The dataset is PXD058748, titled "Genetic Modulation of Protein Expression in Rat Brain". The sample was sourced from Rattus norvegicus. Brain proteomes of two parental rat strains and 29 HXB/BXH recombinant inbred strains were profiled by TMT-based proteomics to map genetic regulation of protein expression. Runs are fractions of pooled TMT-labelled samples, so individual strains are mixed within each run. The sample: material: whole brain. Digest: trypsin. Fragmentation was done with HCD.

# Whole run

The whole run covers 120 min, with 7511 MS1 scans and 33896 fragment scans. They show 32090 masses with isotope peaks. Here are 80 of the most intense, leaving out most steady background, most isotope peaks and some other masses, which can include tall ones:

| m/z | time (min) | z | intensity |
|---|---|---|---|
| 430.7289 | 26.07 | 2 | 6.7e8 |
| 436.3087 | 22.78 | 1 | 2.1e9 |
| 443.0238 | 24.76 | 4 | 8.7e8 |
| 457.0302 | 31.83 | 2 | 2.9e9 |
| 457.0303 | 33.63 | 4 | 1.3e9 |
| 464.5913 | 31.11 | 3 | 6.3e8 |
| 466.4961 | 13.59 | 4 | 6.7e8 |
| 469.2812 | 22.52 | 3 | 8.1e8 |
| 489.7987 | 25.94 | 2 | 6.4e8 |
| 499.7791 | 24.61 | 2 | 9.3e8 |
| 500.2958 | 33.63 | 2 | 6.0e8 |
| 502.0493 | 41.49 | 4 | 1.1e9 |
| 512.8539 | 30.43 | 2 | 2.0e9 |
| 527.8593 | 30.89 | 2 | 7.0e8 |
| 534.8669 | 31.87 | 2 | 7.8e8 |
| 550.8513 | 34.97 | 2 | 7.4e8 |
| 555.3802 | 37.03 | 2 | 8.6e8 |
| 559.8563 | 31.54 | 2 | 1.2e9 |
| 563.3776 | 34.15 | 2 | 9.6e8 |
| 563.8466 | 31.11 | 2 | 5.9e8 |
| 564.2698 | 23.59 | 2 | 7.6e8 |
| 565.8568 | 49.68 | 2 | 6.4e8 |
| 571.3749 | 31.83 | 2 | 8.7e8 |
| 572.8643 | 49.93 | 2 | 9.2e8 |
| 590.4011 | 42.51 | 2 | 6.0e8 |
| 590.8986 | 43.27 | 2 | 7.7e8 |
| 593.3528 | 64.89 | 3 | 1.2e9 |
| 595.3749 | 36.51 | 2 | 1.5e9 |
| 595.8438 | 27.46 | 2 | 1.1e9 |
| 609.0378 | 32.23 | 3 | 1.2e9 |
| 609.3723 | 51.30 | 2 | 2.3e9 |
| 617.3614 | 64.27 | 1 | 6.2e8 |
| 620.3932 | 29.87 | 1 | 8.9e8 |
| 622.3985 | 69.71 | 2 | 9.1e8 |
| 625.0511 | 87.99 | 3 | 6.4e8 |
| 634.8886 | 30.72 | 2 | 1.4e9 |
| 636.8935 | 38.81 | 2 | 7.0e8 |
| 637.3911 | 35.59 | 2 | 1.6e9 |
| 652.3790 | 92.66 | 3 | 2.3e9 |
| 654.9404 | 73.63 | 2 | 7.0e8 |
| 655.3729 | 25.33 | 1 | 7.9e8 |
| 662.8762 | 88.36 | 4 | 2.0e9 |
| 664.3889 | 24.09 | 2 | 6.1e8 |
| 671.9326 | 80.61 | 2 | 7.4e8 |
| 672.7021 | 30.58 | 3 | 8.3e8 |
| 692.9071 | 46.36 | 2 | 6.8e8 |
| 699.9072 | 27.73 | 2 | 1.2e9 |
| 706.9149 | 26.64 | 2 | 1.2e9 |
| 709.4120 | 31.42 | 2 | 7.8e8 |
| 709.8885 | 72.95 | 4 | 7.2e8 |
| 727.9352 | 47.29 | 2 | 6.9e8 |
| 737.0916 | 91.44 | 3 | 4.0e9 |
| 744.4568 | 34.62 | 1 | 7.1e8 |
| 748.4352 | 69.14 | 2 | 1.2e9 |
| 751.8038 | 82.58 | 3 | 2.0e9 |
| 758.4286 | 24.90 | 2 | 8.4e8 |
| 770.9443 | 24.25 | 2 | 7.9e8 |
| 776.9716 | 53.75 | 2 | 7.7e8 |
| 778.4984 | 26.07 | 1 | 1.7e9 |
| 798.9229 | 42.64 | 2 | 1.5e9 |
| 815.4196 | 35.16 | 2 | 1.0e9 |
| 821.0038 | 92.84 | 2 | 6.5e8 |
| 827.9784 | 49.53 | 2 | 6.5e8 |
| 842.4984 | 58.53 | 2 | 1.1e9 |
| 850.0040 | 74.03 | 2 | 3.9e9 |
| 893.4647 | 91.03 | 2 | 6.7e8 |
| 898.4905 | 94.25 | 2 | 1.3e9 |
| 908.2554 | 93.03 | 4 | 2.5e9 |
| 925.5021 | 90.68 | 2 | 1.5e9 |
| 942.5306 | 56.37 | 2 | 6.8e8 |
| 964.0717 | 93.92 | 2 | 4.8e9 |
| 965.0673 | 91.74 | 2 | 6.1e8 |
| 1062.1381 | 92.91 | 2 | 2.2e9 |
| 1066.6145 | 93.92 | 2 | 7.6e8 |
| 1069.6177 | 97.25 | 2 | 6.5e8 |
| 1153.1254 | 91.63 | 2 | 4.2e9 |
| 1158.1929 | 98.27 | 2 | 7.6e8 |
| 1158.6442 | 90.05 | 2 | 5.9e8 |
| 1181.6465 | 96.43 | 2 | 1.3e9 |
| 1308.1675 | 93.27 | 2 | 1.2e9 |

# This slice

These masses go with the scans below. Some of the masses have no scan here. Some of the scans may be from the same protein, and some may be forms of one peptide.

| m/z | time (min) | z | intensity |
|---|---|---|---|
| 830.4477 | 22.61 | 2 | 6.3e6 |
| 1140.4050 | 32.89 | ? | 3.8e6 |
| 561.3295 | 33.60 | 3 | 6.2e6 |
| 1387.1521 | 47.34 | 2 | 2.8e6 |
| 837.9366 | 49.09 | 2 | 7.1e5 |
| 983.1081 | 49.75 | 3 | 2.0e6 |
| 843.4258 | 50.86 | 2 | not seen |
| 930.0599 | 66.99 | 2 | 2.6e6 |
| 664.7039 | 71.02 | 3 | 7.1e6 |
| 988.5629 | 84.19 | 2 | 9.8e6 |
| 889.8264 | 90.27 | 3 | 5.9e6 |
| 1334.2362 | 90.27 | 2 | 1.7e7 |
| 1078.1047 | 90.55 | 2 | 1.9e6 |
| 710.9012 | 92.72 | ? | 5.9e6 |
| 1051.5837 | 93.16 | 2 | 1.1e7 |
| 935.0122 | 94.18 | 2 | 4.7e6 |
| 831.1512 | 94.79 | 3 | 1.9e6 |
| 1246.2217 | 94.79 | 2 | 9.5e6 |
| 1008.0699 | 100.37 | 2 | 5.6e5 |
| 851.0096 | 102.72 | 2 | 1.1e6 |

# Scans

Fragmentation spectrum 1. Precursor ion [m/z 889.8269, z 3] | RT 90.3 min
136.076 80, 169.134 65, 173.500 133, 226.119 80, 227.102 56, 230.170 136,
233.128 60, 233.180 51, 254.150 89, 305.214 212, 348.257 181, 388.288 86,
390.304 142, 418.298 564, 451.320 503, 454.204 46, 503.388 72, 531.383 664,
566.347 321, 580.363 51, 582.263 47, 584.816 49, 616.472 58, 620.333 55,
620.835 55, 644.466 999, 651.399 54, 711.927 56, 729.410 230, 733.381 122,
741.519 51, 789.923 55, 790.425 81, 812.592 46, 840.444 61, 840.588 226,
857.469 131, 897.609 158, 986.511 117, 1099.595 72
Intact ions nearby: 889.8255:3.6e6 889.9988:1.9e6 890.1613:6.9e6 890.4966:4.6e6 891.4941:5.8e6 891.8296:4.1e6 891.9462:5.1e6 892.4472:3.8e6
Matched peaks:
136.076	Imm-Y
226.119	int GPA
254.150	int PVG
305.214	whole tag
390.304	a1
418.298	b1
451.320	y1
503.388	a2
531.383	b2
566.347	y2
616.472	a3
644.466	b3
729.410	y3
741.519	b4
812.592	a5
840.444	y4-NH3
840.588	b5
857.469	y4
897.609	b6
986.511	y5
1099.595	y6
Proposed peptides:
* (tmtpro)-LILPVGPAGGNQM(ox)LEQYDK(tmtpro)	99%
Source protein: Protein-L-isoaspartate(D-aspartate) O-methyltransferase (Pcmt1, P22062)

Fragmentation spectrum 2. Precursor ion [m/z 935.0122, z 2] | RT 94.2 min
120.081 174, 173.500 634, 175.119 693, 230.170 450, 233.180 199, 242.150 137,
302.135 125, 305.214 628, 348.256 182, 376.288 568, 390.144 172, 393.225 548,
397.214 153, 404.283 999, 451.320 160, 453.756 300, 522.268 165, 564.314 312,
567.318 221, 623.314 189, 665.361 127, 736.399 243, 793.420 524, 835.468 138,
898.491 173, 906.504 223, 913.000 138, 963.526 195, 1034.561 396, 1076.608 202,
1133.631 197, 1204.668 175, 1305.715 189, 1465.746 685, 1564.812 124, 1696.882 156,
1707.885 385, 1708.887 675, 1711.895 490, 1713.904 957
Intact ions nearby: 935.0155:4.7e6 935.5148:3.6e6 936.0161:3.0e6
Matched peaks:
120.081	Imm-F
175.119	y1
242.150	int QL
302.135	int TEA
305.214	whole tag
376.288	a1
390.144	int C(cam)TQ
393.225	y3
404.283	b1
522.268	y4
564.314	b2
623.314	y5
665.361	b3
736.399	y6
793.420	b4
835.468	y7
906.504	b5
963.526	y8
1034.561	b6
1076.608	y9
1133.631	b7
1204.668	y10
1305.715	y11
1465.746	y12
Proposed peptides:
* (tmtpro)-VC(cam)TQLQVLTEAFR	99%
Source protein: Peflin (Pef1, Q641Z8)

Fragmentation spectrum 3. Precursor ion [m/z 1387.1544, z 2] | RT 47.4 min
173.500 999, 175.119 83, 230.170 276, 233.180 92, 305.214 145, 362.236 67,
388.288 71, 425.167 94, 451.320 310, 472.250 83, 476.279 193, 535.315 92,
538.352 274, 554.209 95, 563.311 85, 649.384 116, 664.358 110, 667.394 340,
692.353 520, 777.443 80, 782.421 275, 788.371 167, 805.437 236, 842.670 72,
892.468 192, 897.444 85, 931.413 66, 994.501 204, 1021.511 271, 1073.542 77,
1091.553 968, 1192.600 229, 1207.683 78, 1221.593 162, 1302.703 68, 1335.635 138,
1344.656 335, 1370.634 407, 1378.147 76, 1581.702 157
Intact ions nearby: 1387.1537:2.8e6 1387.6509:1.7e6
Matched peaks:
305.214	whole tag
362.236	b1
425.167	int PPDD
451.320	y1
476.279	b2
535.315	a3
538.352	y2
554.209	int PPDDE
563.311	b3
649.384	y3-H2O
664.358	a4
667.394	y3
692.353	b4
777.443	a5
782.421	y4
805.437	b5
892.468	b6
897.444	y5
994.501	y6
1021.511	b7
1073.542	y7-H2O
1091.553	y7
1192.600	y8
1221.593	b9
1335.635	b10
1378.147	precursor-H2O^2
1581.702	b12
Proposed peptides:
* (tmtpro)-GNSELSEAENMDTPPDDESK(tmtpro)	99%
Source protein: Interleukin enhancer-binding factor 3 (Ilf3, Q9JIL3)

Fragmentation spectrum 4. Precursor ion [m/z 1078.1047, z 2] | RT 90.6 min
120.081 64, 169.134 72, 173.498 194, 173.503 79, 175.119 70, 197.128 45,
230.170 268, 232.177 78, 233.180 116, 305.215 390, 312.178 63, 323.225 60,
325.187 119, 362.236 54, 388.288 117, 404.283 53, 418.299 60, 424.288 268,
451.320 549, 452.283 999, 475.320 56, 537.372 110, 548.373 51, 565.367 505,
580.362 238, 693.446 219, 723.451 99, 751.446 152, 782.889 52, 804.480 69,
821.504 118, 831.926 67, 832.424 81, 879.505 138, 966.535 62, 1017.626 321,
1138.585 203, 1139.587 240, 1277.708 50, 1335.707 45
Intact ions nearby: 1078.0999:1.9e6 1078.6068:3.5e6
Matched peaks:
120.081	Imm-F
169.134	int PV-CO
197.128	int PV
305.215	whole tag
325.187	int PVQ
424.288	a1
451.320	y1
452.283	b1
537.372	a2
565.367	b2
580.362	y2
693.446	y3
723.451	a3
751.446	b3
804.480	y4-NH3
821.504	y4
879.505	b4
966.535	b5
1017.626	y6
1138.585	b7
1139.587	b7+i
Proposed peptides:
* (tmtpro)-FIWQSGDPVQLEK(tmtpro)	99%
Source protein: Glycine receptor subunit beta (Glrb, P20781)

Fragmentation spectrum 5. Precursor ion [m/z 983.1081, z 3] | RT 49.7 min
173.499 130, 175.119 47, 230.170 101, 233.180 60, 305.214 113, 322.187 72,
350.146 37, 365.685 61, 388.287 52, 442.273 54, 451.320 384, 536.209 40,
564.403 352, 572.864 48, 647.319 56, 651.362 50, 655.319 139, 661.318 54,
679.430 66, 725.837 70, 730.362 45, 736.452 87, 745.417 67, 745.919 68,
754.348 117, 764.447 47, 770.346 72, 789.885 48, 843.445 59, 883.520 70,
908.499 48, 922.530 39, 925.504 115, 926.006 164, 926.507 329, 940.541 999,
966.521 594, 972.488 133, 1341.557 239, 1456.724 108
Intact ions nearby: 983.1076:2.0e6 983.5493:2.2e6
Matched peaks:
175.119	y1
305.214	whole tag
322.187	y2
350.146	int PDH
365.685	b3^2
442.273	b1
536.209	int PDHEG
655.319	y5
661.318	b8^2
725.837	b9^2
730.362	b3
754.348	b10^2
770.346	y6
843.445	b4
972.488	b5
1341.557	y11
Proposed peptides:
* (tmtpro)-HC(cam)QLEPDHEGVPEETDDFGEFR	99%
Source protein: Transportin 3 (Tnpo3, D4AAM0)

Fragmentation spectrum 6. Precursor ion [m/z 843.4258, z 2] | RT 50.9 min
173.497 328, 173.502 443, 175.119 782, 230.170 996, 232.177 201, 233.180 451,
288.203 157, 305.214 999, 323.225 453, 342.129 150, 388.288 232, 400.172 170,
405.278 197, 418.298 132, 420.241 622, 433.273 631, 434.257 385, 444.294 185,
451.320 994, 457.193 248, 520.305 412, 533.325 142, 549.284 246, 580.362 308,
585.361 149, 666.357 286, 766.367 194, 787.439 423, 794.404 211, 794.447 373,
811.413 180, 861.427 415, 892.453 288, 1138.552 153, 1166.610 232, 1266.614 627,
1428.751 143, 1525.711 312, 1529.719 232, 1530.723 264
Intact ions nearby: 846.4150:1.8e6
Matched peaks:
175.119	y1
305.214	whole tag
420.241	b1
533.325	b2
666.357	y6
794.404	b4
892.453	y8
1266.614	y11
Proposed peptides:
* (tmtpro)-DLC(cam)TPETGVSFR	90%
Source protein: Proto-oncogene tyrosine-protein kinase receptor Ret (Ret, G3V9H8)

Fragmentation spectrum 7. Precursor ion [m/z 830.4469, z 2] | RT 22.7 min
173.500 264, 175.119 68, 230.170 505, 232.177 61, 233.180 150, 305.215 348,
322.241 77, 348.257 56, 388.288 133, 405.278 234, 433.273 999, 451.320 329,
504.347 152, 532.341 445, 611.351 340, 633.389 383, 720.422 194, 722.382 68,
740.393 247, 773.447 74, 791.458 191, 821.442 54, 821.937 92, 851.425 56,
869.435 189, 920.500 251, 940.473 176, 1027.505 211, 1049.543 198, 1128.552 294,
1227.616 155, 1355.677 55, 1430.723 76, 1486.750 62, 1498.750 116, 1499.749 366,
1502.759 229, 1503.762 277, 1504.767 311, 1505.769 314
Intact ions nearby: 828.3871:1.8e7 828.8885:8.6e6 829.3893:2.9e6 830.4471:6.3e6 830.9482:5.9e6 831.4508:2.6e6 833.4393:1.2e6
Matched peaks:
305.215	whole tag
405.278	a1
433.273	b1
451.320	y1
504.347	a2
532.341	b2
611.351	y2
633.389	b3
720.422	b4
722.382	y3-H2O
740.393	y3
773.447	b5-H2O
791.458	b5
821.442	precursor-H2O^2
821.937	precursor-NH3^2
851.425	y4-H2O
869.435	y4
920.500	b6
940.473	y5
1027.505	y6
1049.543	b7
1128.552	y7
1227.616	y8
Proposed peptides:
* (tmtpro)-QVTSAEEC(cam)K(tmtpro)	99%
Source protein: Transportin 3 (Tnpo3, D4AAM0)

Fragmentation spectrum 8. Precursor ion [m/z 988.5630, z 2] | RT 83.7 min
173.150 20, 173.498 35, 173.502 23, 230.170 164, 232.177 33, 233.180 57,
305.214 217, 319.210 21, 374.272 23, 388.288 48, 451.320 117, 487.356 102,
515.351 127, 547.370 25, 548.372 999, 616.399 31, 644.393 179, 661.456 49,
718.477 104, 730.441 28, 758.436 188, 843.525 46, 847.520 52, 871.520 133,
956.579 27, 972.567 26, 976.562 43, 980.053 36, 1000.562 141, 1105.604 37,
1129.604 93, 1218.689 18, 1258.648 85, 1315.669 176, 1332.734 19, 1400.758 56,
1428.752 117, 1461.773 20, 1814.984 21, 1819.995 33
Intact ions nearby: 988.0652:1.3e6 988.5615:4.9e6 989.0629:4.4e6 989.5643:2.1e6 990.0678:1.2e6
Matched peaks:
305.214	whole tag
374.272	a1
451.320	y1
487.356	a2
515.351	b2
548.372	y2
616.399	a3
644.393	b3
661.456	y3
718.477	y4
730.441	a4
758.436	b4
843.525	a5
847.520	y5
871.520	b5
972.567	a6
976.562	y6
980.053	precursor-NH3^2
1000.562	b6
1105.604	y7
1129.604	b7
1218.689	y8
1258.648	b8
1315.669	b9
1332.734	y9
1400.758	a10
1428.752	b10
1461.773	y10
Proposed peptides:
* (tmtpro)-PLENLEEEGLPK(tmtpro)	99%
Source protein: 26S proteasome non-ATPase regulatory subunit 6 (Psmd6, Q6PCT9)

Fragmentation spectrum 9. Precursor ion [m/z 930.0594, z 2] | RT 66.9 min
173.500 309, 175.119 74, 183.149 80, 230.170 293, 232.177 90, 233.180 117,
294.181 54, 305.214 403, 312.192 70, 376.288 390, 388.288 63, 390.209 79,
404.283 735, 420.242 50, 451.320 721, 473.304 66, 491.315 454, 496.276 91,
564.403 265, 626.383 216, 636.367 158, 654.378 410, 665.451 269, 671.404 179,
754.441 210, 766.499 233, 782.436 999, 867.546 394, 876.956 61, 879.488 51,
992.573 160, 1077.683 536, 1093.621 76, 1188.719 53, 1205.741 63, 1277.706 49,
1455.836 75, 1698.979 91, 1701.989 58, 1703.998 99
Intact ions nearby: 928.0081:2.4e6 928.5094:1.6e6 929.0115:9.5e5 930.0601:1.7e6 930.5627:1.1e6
Matched peaks:
294.181	int PIT-H2O
305.214	whole tag
312.192	int PIT
376.288	a1
404.283	b1
451.320	y1
473.304	b2-H2O
491.315	b2
564.403	y2
626.383	a3
636.367	b3-H2O
654.378	b3
665.451	y3
754.441	a4
766.499	y4
782.436	b4
867.546	y5
879.488	b5
992.573	b6
1077.683	y7
1093.621	b7
1188.719	y8-NH3
1205.741	y8
1277.706	b9-H2O
1455.836	y10
Proposed peptides:
* (tmtpro)-VSYQPITTTLK(tmtpro)	99%
Source protein: Sodium channel protein type 1 subunit alpha (Scn1a, P04774)

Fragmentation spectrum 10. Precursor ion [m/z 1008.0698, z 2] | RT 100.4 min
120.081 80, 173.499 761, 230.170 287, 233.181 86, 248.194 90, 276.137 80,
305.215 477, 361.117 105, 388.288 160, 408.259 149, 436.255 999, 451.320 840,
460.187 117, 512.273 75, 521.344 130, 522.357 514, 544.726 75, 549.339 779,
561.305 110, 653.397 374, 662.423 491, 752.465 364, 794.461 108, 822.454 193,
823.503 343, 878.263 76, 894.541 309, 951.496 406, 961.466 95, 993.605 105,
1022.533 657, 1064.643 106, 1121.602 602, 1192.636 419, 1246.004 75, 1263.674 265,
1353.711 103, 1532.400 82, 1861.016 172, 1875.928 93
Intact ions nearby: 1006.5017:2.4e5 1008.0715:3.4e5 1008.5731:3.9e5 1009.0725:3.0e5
Matched peaks:
305.215	whole tag
361.117	int C(cam)EA
408.259	a1
436.255	b1
451.320	y1
460.187	int C(cam)EAV
521.344	a2
522.357	y2
549.339	b2
653.397	y3
662.423	b3
752.465	y4
794.461	a4
822.454	b4
823.503	y5
894.541	y6
951.496	b5
993.605	y7
1022.533	b6
1064.643	y8
1121.602	b7
1192.636	b8
1263.674	b9
1353.711	y10
Proposed peptides:
* (tmtpro)-MLLC(cam)EAVAAVMAK(tmtpro)	99%
Source protein: Arginine--tRNA ligase, cytoplasmic (Rars1, P40329)

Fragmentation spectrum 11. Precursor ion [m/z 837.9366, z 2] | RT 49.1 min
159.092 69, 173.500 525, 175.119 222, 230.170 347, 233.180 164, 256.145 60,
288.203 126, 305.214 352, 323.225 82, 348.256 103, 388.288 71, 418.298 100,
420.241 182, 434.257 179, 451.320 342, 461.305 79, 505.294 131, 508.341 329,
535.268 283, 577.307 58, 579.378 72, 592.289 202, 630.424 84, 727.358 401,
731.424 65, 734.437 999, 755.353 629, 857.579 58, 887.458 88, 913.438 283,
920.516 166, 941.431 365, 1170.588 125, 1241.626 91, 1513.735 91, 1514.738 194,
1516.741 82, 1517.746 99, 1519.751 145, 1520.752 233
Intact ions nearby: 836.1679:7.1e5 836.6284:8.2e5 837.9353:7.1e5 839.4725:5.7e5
Matched peaks:
159.092	Imm-W
305.214	whole tag
420.241	b1
451.320	y1
508.341	y2
535.268	b2
592.289	b3
727.358	a4
734.437	y4
755.353	b4
913.438	a5
920.516	y5
941.431	b5
Proposed peptides:
* (tmtpro)-DDGYWPEGK(tmtpro)	99%
Source protein: Scaffold attachment factor B2 (Safb2, A0A8I6AJV7)

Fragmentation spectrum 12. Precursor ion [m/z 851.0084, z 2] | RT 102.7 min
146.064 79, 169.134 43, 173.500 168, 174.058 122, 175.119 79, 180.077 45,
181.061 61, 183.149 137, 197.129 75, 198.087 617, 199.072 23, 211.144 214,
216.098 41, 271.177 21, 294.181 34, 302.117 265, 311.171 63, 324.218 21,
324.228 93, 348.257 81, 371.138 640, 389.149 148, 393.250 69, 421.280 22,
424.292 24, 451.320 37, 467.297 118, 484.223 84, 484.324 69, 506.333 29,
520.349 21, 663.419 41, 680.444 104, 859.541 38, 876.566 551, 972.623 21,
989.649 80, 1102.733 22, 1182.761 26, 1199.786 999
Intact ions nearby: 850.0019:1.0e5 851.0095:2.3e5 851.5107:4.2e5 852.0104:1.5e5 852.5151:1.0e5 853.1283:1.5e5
Matched peaks:
146.064	a1
169.134	int PV-CO
174.058	b1
175.119	y1
183.149	int LP-CO
197.129	int PV
198.087	int QS-H2O
211.144	int LP
216.098	int QS
271.177	y2-NH3
294.181	int PVP
302.117	b2
324.228	int LPI
371.138	b3-H2O
389.149	b3
393.250	int PVPV
421.280	int PIIP
467.297	y4-NH3
484.223	b4-H2O
484.324	y4
506.333	int PVPVL
520.349	int PIIPV
663.419	y6-NH3
680.444	y6
859.541	y8-NH3
876.566	y8
972.623	y9-NH3
989.649	y9
1102.733	y10
1182.761	y11-NH3
1199.786	y11
Proposed peptides:
* (ac)-MQSLPIIPVPVPVLR	99%
Source protein: Gem-associated protein 7 (rCG_54304, A6J8P8)

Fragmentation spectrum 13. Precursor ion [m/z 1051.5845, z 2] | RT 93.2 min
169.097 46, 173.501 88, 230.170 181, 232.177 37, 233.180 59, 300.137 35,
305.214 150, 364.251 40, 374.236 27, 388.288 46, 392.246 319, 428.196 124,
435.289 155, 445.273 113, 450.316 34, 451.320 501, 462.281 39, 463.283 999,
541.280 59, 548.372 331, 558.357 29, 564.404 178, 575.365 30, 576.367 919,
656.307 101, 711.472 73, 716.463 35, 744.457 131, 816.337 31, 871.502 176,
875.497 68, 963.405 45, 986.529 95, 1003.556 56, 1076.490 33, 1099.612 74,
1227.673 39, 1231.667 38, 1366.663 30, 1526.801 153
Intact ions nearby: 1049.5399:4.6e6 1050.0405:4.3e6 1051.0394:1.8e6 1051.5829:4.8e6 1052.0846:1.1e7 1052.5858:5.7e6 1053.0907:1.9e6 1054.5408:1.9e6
Matched peaks:
169.097	int PA
300.137	int PAM
305.214	whole tag
364.251	a1
392.246	b1
428.196	int PAMQ
435.289	a2
445.273	b2-H2O
451.320	y1
463.283	b2
541.280	int PAMQL
548.372	a3
558.357	b3-H2O
564.404	y2
576.367	b3
656.307	int PAMQLD
711.472	y3
716.463	a5
744.457	b5
871.502	y4
875.497	b6
986.529	y5
1003.556	b7
1099.612	y6
1227.673	y7
1231.667	b9
1526.801	y10
Proposed peptides:
* (tmtpro)-SAIPAMQLDC(cam)FIK(tmtpro)	99%
Source protein: Peflin (Pef1, Q641Z8)

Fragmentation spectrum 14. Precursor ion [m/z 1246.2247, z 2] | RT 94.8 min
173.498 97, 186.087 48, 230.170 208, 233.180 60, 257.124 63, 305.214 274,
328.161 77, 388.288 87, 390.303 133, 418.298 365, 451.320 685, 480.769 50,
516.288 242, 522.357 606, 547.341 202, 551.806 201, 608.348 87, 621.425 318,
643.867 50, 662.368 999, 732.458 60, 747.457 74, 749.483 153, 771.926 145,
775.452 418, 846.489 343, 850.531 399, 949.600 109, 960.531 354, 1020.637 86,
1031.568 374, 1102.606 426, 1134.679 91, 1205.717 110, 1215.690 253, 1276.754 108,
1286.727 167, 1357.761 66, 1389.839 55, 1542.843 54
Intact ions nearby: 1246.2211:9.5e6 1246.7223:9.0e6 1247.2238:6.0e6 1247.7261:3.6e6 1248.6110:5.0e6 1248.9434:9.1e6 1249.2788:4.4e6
Matched peaks:
186.087	int AN
257.124	int ANA
305.214	whole tag
328.161	int ANAA
390.303	a1
418.298	b1
451.320	y1
522.357	y2
547.341	b2
621.425	y3
662.368	b3
732.458	y4-NH3
747.457	a4
749.483	y4
775.452	b4
846.489	b5
850.531	y5
949.600	y6
960.531	b6
1020.637	y7
1031.568	b7
1102.606	b8
1134.679	y8
1205.717	y9
1215.690	b9
1276.754	y10
1286.727	b10
1357.761	b11
1389.839	y11
1542.843	b13
Proposed peptides:
* (tmtpro)-LEDIANAALAANAVTQVAK(tmtpro)	99%
Source protein: Sec1 family domain-containing protein 1 (Scfd1, Q62991)

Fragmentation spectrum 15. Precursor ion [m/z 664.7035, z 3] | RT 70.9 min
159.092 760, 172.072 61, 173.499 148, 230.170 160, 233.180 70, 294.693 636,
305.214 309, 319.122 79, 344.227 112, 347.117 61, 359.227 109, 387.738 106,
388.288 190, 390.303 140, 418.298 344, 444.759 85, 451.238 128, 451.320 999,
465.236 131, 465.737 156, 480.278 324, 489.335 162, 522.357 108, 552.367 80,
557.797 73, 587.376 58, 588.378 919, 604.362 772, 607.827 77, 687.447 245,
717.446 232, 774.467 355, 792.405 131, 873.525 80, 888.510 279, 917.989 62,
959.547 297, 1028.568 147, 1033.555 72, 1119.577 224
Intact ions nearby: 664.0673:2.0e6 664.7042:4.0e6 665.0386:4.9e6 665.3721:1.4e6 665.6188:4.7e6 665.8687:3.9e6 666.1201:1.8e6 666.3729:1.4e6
Matched peaks:
159.092	Imm-W
172.072	int GN
294.693	y2^2
305.214	whole tag
319.122	int C(cam)W-CO
344.227	y3^2
347.117	int C(cam)W
390.303	a1
418.298	b1
451.320	y1
489.335	b2
588.378	y2
604.362	b3
687.447	y3
717.446	b4
774.467	b5
873.525	y4
888.510	b6
959.547	b7
1033.555	y5
1119.577	b8
Proposed peptides:
* (tmtpro)-IADLGNAC(cam)WVHK(tmtpro)	99%
Source protein: non-specific serine/threonine protein kinase (Srpk2, A0A8I5ZPE5)

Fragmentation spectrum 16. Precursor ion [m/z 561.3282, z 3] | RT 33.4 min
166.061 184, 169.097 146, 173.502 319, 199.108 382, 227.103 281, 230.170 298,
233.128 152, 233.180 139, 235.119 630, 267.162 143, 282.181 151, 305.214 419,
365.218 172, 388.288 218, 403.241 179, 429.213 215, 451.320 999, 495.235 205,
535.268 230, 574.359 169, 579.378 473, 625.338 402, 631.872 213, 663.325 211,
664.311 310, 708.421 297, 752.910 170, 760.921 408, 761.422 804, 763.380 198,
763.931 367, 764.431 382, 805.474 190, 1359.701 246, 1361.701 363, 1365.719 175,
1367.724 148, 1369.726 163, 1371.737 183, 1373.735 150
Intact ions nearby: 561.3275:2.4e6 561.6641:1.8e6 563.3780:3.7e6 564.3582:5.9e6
Matched peaks:
305.214	whole tag
451.320	y1
535.268	b2
574.359	y7^2
631.872	y8^2
664.311	b3
763.380	b4
Proposed peptides:
* (tmtpro)-DDEVAQLRK(tmtpro)	99%
Source protein: L-lactate dehydrogenase B chain (Ldhb, P42123)

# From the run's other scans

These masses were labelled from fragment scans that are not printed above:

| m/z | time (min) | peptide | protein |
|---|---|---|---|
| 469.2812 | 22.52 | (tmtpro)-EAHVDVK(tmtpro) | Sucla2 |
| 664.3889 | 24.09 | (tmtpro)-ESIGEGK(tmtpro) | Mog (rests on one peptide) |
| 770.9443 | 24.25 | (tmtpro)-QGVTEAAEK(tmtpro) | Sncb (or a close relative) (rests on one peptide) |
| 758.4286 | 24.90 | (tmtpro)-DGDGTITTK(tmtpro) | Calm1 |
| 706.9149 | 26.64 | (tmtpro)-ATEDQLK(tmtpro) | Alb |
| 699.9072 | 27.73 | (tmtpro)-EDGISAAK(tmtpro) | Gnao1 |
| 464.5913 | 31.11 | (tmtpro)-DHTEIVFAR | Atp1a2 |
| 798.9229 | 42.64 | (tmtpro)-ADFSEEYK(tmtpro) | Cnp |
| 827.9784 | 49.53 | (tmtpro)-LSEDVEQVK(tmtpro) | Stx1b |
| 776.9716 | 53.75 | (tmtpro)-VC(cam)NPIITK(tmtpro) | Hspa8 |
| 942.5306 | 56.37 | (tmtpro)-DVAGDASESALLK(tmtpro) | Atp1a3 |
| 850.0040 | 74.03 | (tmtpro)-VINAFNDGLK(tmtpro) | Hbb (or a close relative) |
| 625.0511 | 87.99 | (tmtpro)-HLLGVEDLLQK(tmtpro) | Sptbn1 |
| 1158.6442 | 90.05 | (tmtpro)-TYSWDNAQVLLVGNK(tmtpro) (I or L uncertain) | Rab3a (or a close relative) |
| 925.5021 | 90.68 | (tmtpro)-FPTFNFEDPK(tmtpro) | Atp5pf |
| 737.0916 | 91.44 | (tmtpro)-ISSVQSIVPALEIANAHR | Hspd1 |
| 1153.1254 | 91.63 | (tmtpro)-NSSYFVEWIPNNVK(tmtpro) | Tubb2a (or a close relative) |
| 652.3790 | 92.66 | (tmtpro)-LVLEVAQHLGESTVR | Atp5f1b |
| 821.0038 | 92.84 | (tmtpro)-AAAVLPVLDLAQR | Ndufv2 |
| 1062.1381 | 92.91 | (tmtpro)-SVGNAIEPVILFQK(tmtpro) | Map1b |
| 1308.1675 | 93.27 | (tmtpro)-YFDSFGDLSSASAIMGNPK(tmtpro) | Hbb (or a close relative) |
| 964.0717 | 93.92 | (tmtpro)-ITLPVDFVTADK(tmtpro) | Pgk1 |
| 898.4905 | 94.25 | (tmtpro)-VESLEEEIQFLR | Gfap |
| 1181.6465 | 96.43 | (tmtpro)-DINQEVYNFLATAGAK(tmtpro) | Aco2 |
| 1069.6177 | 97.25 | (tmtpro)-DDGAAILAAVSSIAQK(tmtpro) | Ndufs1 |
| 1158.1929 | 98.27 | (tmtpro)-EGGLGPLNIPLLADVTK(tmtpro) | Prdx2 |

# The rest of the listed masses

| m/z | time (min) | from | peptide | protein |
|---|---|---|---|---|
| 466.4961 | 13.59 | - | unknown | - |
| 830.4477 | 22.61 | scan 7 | (tmtpro)-QVTSAEEC(cam)K(tmtpro) | Tnpo3 |
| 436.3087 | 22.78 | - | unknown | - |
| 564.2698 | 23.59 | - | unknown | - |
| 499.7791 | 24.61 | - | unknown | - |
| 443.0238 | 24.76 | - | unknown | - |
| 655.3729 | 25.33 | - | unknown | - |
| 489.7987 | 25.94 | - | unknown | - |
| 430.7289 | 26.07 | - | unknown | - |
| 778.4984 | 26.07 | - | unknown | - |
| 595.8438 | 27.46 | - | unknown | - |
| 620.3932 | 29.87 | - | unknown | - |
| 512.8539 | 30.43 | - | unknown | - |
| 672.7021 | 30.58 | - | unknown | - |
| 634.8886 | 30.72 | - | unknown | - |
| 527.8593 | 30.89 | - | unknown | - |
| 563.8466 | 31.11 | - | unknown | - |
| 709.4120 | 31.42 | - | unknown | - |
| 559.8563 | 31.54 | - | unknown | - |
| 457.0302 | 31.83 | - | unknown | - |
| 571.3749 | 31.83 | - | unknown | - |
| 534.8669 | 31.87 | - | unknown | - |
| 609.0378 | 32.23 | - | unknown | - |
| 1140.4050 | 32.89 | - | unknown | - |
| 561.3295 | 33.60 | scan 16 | (tmtpro)-DDEVAQLRK(tmtpro) | Ldhb |
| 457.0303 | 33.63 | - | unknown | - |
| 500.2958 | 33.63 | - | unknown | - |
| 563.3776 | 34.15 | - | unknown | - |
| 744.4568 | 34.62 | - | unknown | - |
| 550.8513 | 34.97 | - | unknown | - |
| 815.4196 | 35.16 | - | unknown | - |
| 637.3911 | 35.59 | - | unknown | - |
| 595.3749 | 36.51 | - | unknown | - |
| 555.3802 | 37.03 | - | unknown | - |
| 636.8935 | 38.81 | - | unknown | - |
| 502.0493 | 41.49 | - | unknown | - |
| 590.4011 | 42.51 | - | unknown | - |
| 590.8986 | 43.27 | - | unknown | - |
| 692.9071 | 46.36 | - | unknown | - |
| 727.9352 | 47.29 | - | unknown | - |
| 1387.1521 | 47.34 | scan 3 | (tmtpro)-GNSELSEAENMDTPPDDESK(tmtpro) | Ilf3 |
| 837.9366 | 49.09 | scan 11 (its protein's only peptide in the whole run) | (tmtpro)-DDGYWPEGK(tmtpro) | Safb2 (rests on one peptide) |
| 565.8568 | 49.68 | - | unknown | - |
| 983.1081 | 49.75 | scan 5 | (tmtpro)-HC(cam)QLEPDHEGVPEETDDFGEFR | Tnpo3 |
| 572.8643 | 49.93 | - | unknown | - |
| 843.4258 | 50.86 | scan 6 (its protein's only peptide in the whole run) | (tmtpro)-DLC(cam)TPETGVSFR | Ret (rests on one peptide) |
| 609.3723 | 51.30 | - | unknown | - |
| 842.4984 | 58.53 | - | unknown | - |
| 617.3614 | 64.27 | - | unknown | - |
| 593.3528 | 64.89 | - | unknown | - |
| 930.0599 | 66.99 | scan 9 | (tmtpro)-VSYQPITTTLK(tmtpro) | Scn1a |
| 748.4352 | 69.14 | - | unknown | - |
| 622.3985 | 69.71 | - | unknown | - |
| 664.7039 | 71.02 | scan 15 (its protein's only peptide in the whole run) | (tmtpro)-IADLGNAC(cam)WVHK(tmtpro) | Srpk2 (rests on one peptide) |
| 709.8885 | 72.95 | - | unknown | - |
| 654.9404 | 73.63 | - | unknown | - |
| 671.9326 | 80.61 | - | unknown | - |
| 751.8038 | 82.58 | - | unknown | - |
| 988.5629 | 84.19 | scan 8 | (tmtpro)-PLENLEEEGLPK(tmtpro) | Psmd6 |
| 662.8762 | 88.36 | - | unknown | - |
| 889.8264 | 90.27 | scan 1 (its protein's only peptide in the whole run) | (tmtpro)-LILPVGPAGGNQM(ox)LEQYDK(tmtpro) | Pcmt1 (rests on one peptide) |
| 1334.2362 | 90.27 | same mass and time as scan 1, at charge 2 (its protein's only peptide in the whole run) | (tmtpro)-LILPVGPAGGNQM(ox)LEQYDK(tmtpro) | Pcmt1 (rests on one peptide) |
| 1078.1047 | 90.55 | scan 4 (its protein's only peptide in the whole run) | (tmtpro)-FIWQSGDPVQLEK(tmtpro) | Glrb (rests on one peptide) |
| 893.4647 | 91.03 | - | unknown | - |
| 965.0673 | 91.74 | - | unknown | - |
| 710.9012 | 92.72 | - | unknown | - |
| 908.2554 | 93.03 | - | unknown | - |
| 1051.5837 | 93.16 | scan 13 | (tmtpro)-SAIPAMQLDC(cam)FIK(tmtpro) | Pef1 |
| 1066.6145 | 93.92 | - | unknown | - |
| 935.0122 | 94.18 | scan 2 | (tmtpro)-VC(cam)TQLQVLTEAFR | Pef1 |
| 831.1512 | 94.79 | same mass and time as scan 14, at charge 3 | (tmtpro)-LEDIANAALAANAVTQVAK(tmtpro) | Scfd1 |
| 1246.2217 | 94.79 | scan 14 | (tmtpro)-LEDIANAALAANAVTQVAK(tmtpro) | Scfd1 |
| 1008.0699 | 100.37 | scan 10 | (tmtpro)-MLLC(cam)EAVAAVMAK(tmtpro) | Rars1 |
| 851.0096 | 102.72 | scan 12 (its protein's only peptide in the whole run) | (ac)-MQSLPIIPVPVPVLR | Gem-associated protein 7 (A6J8P8) (rests on one peptide) |

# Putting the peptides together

- Scans 2 and 13: 2 peptides of Peflin (Pef1, Q641Z8). These scans cover residues 232-257 of its 283 residues.
- Scans 5 and 7: 2 peptides of Transportin 3 (Tnpo3, D4AAM0). These scans cover residues 379-400 and 901-909 of its 923 residues.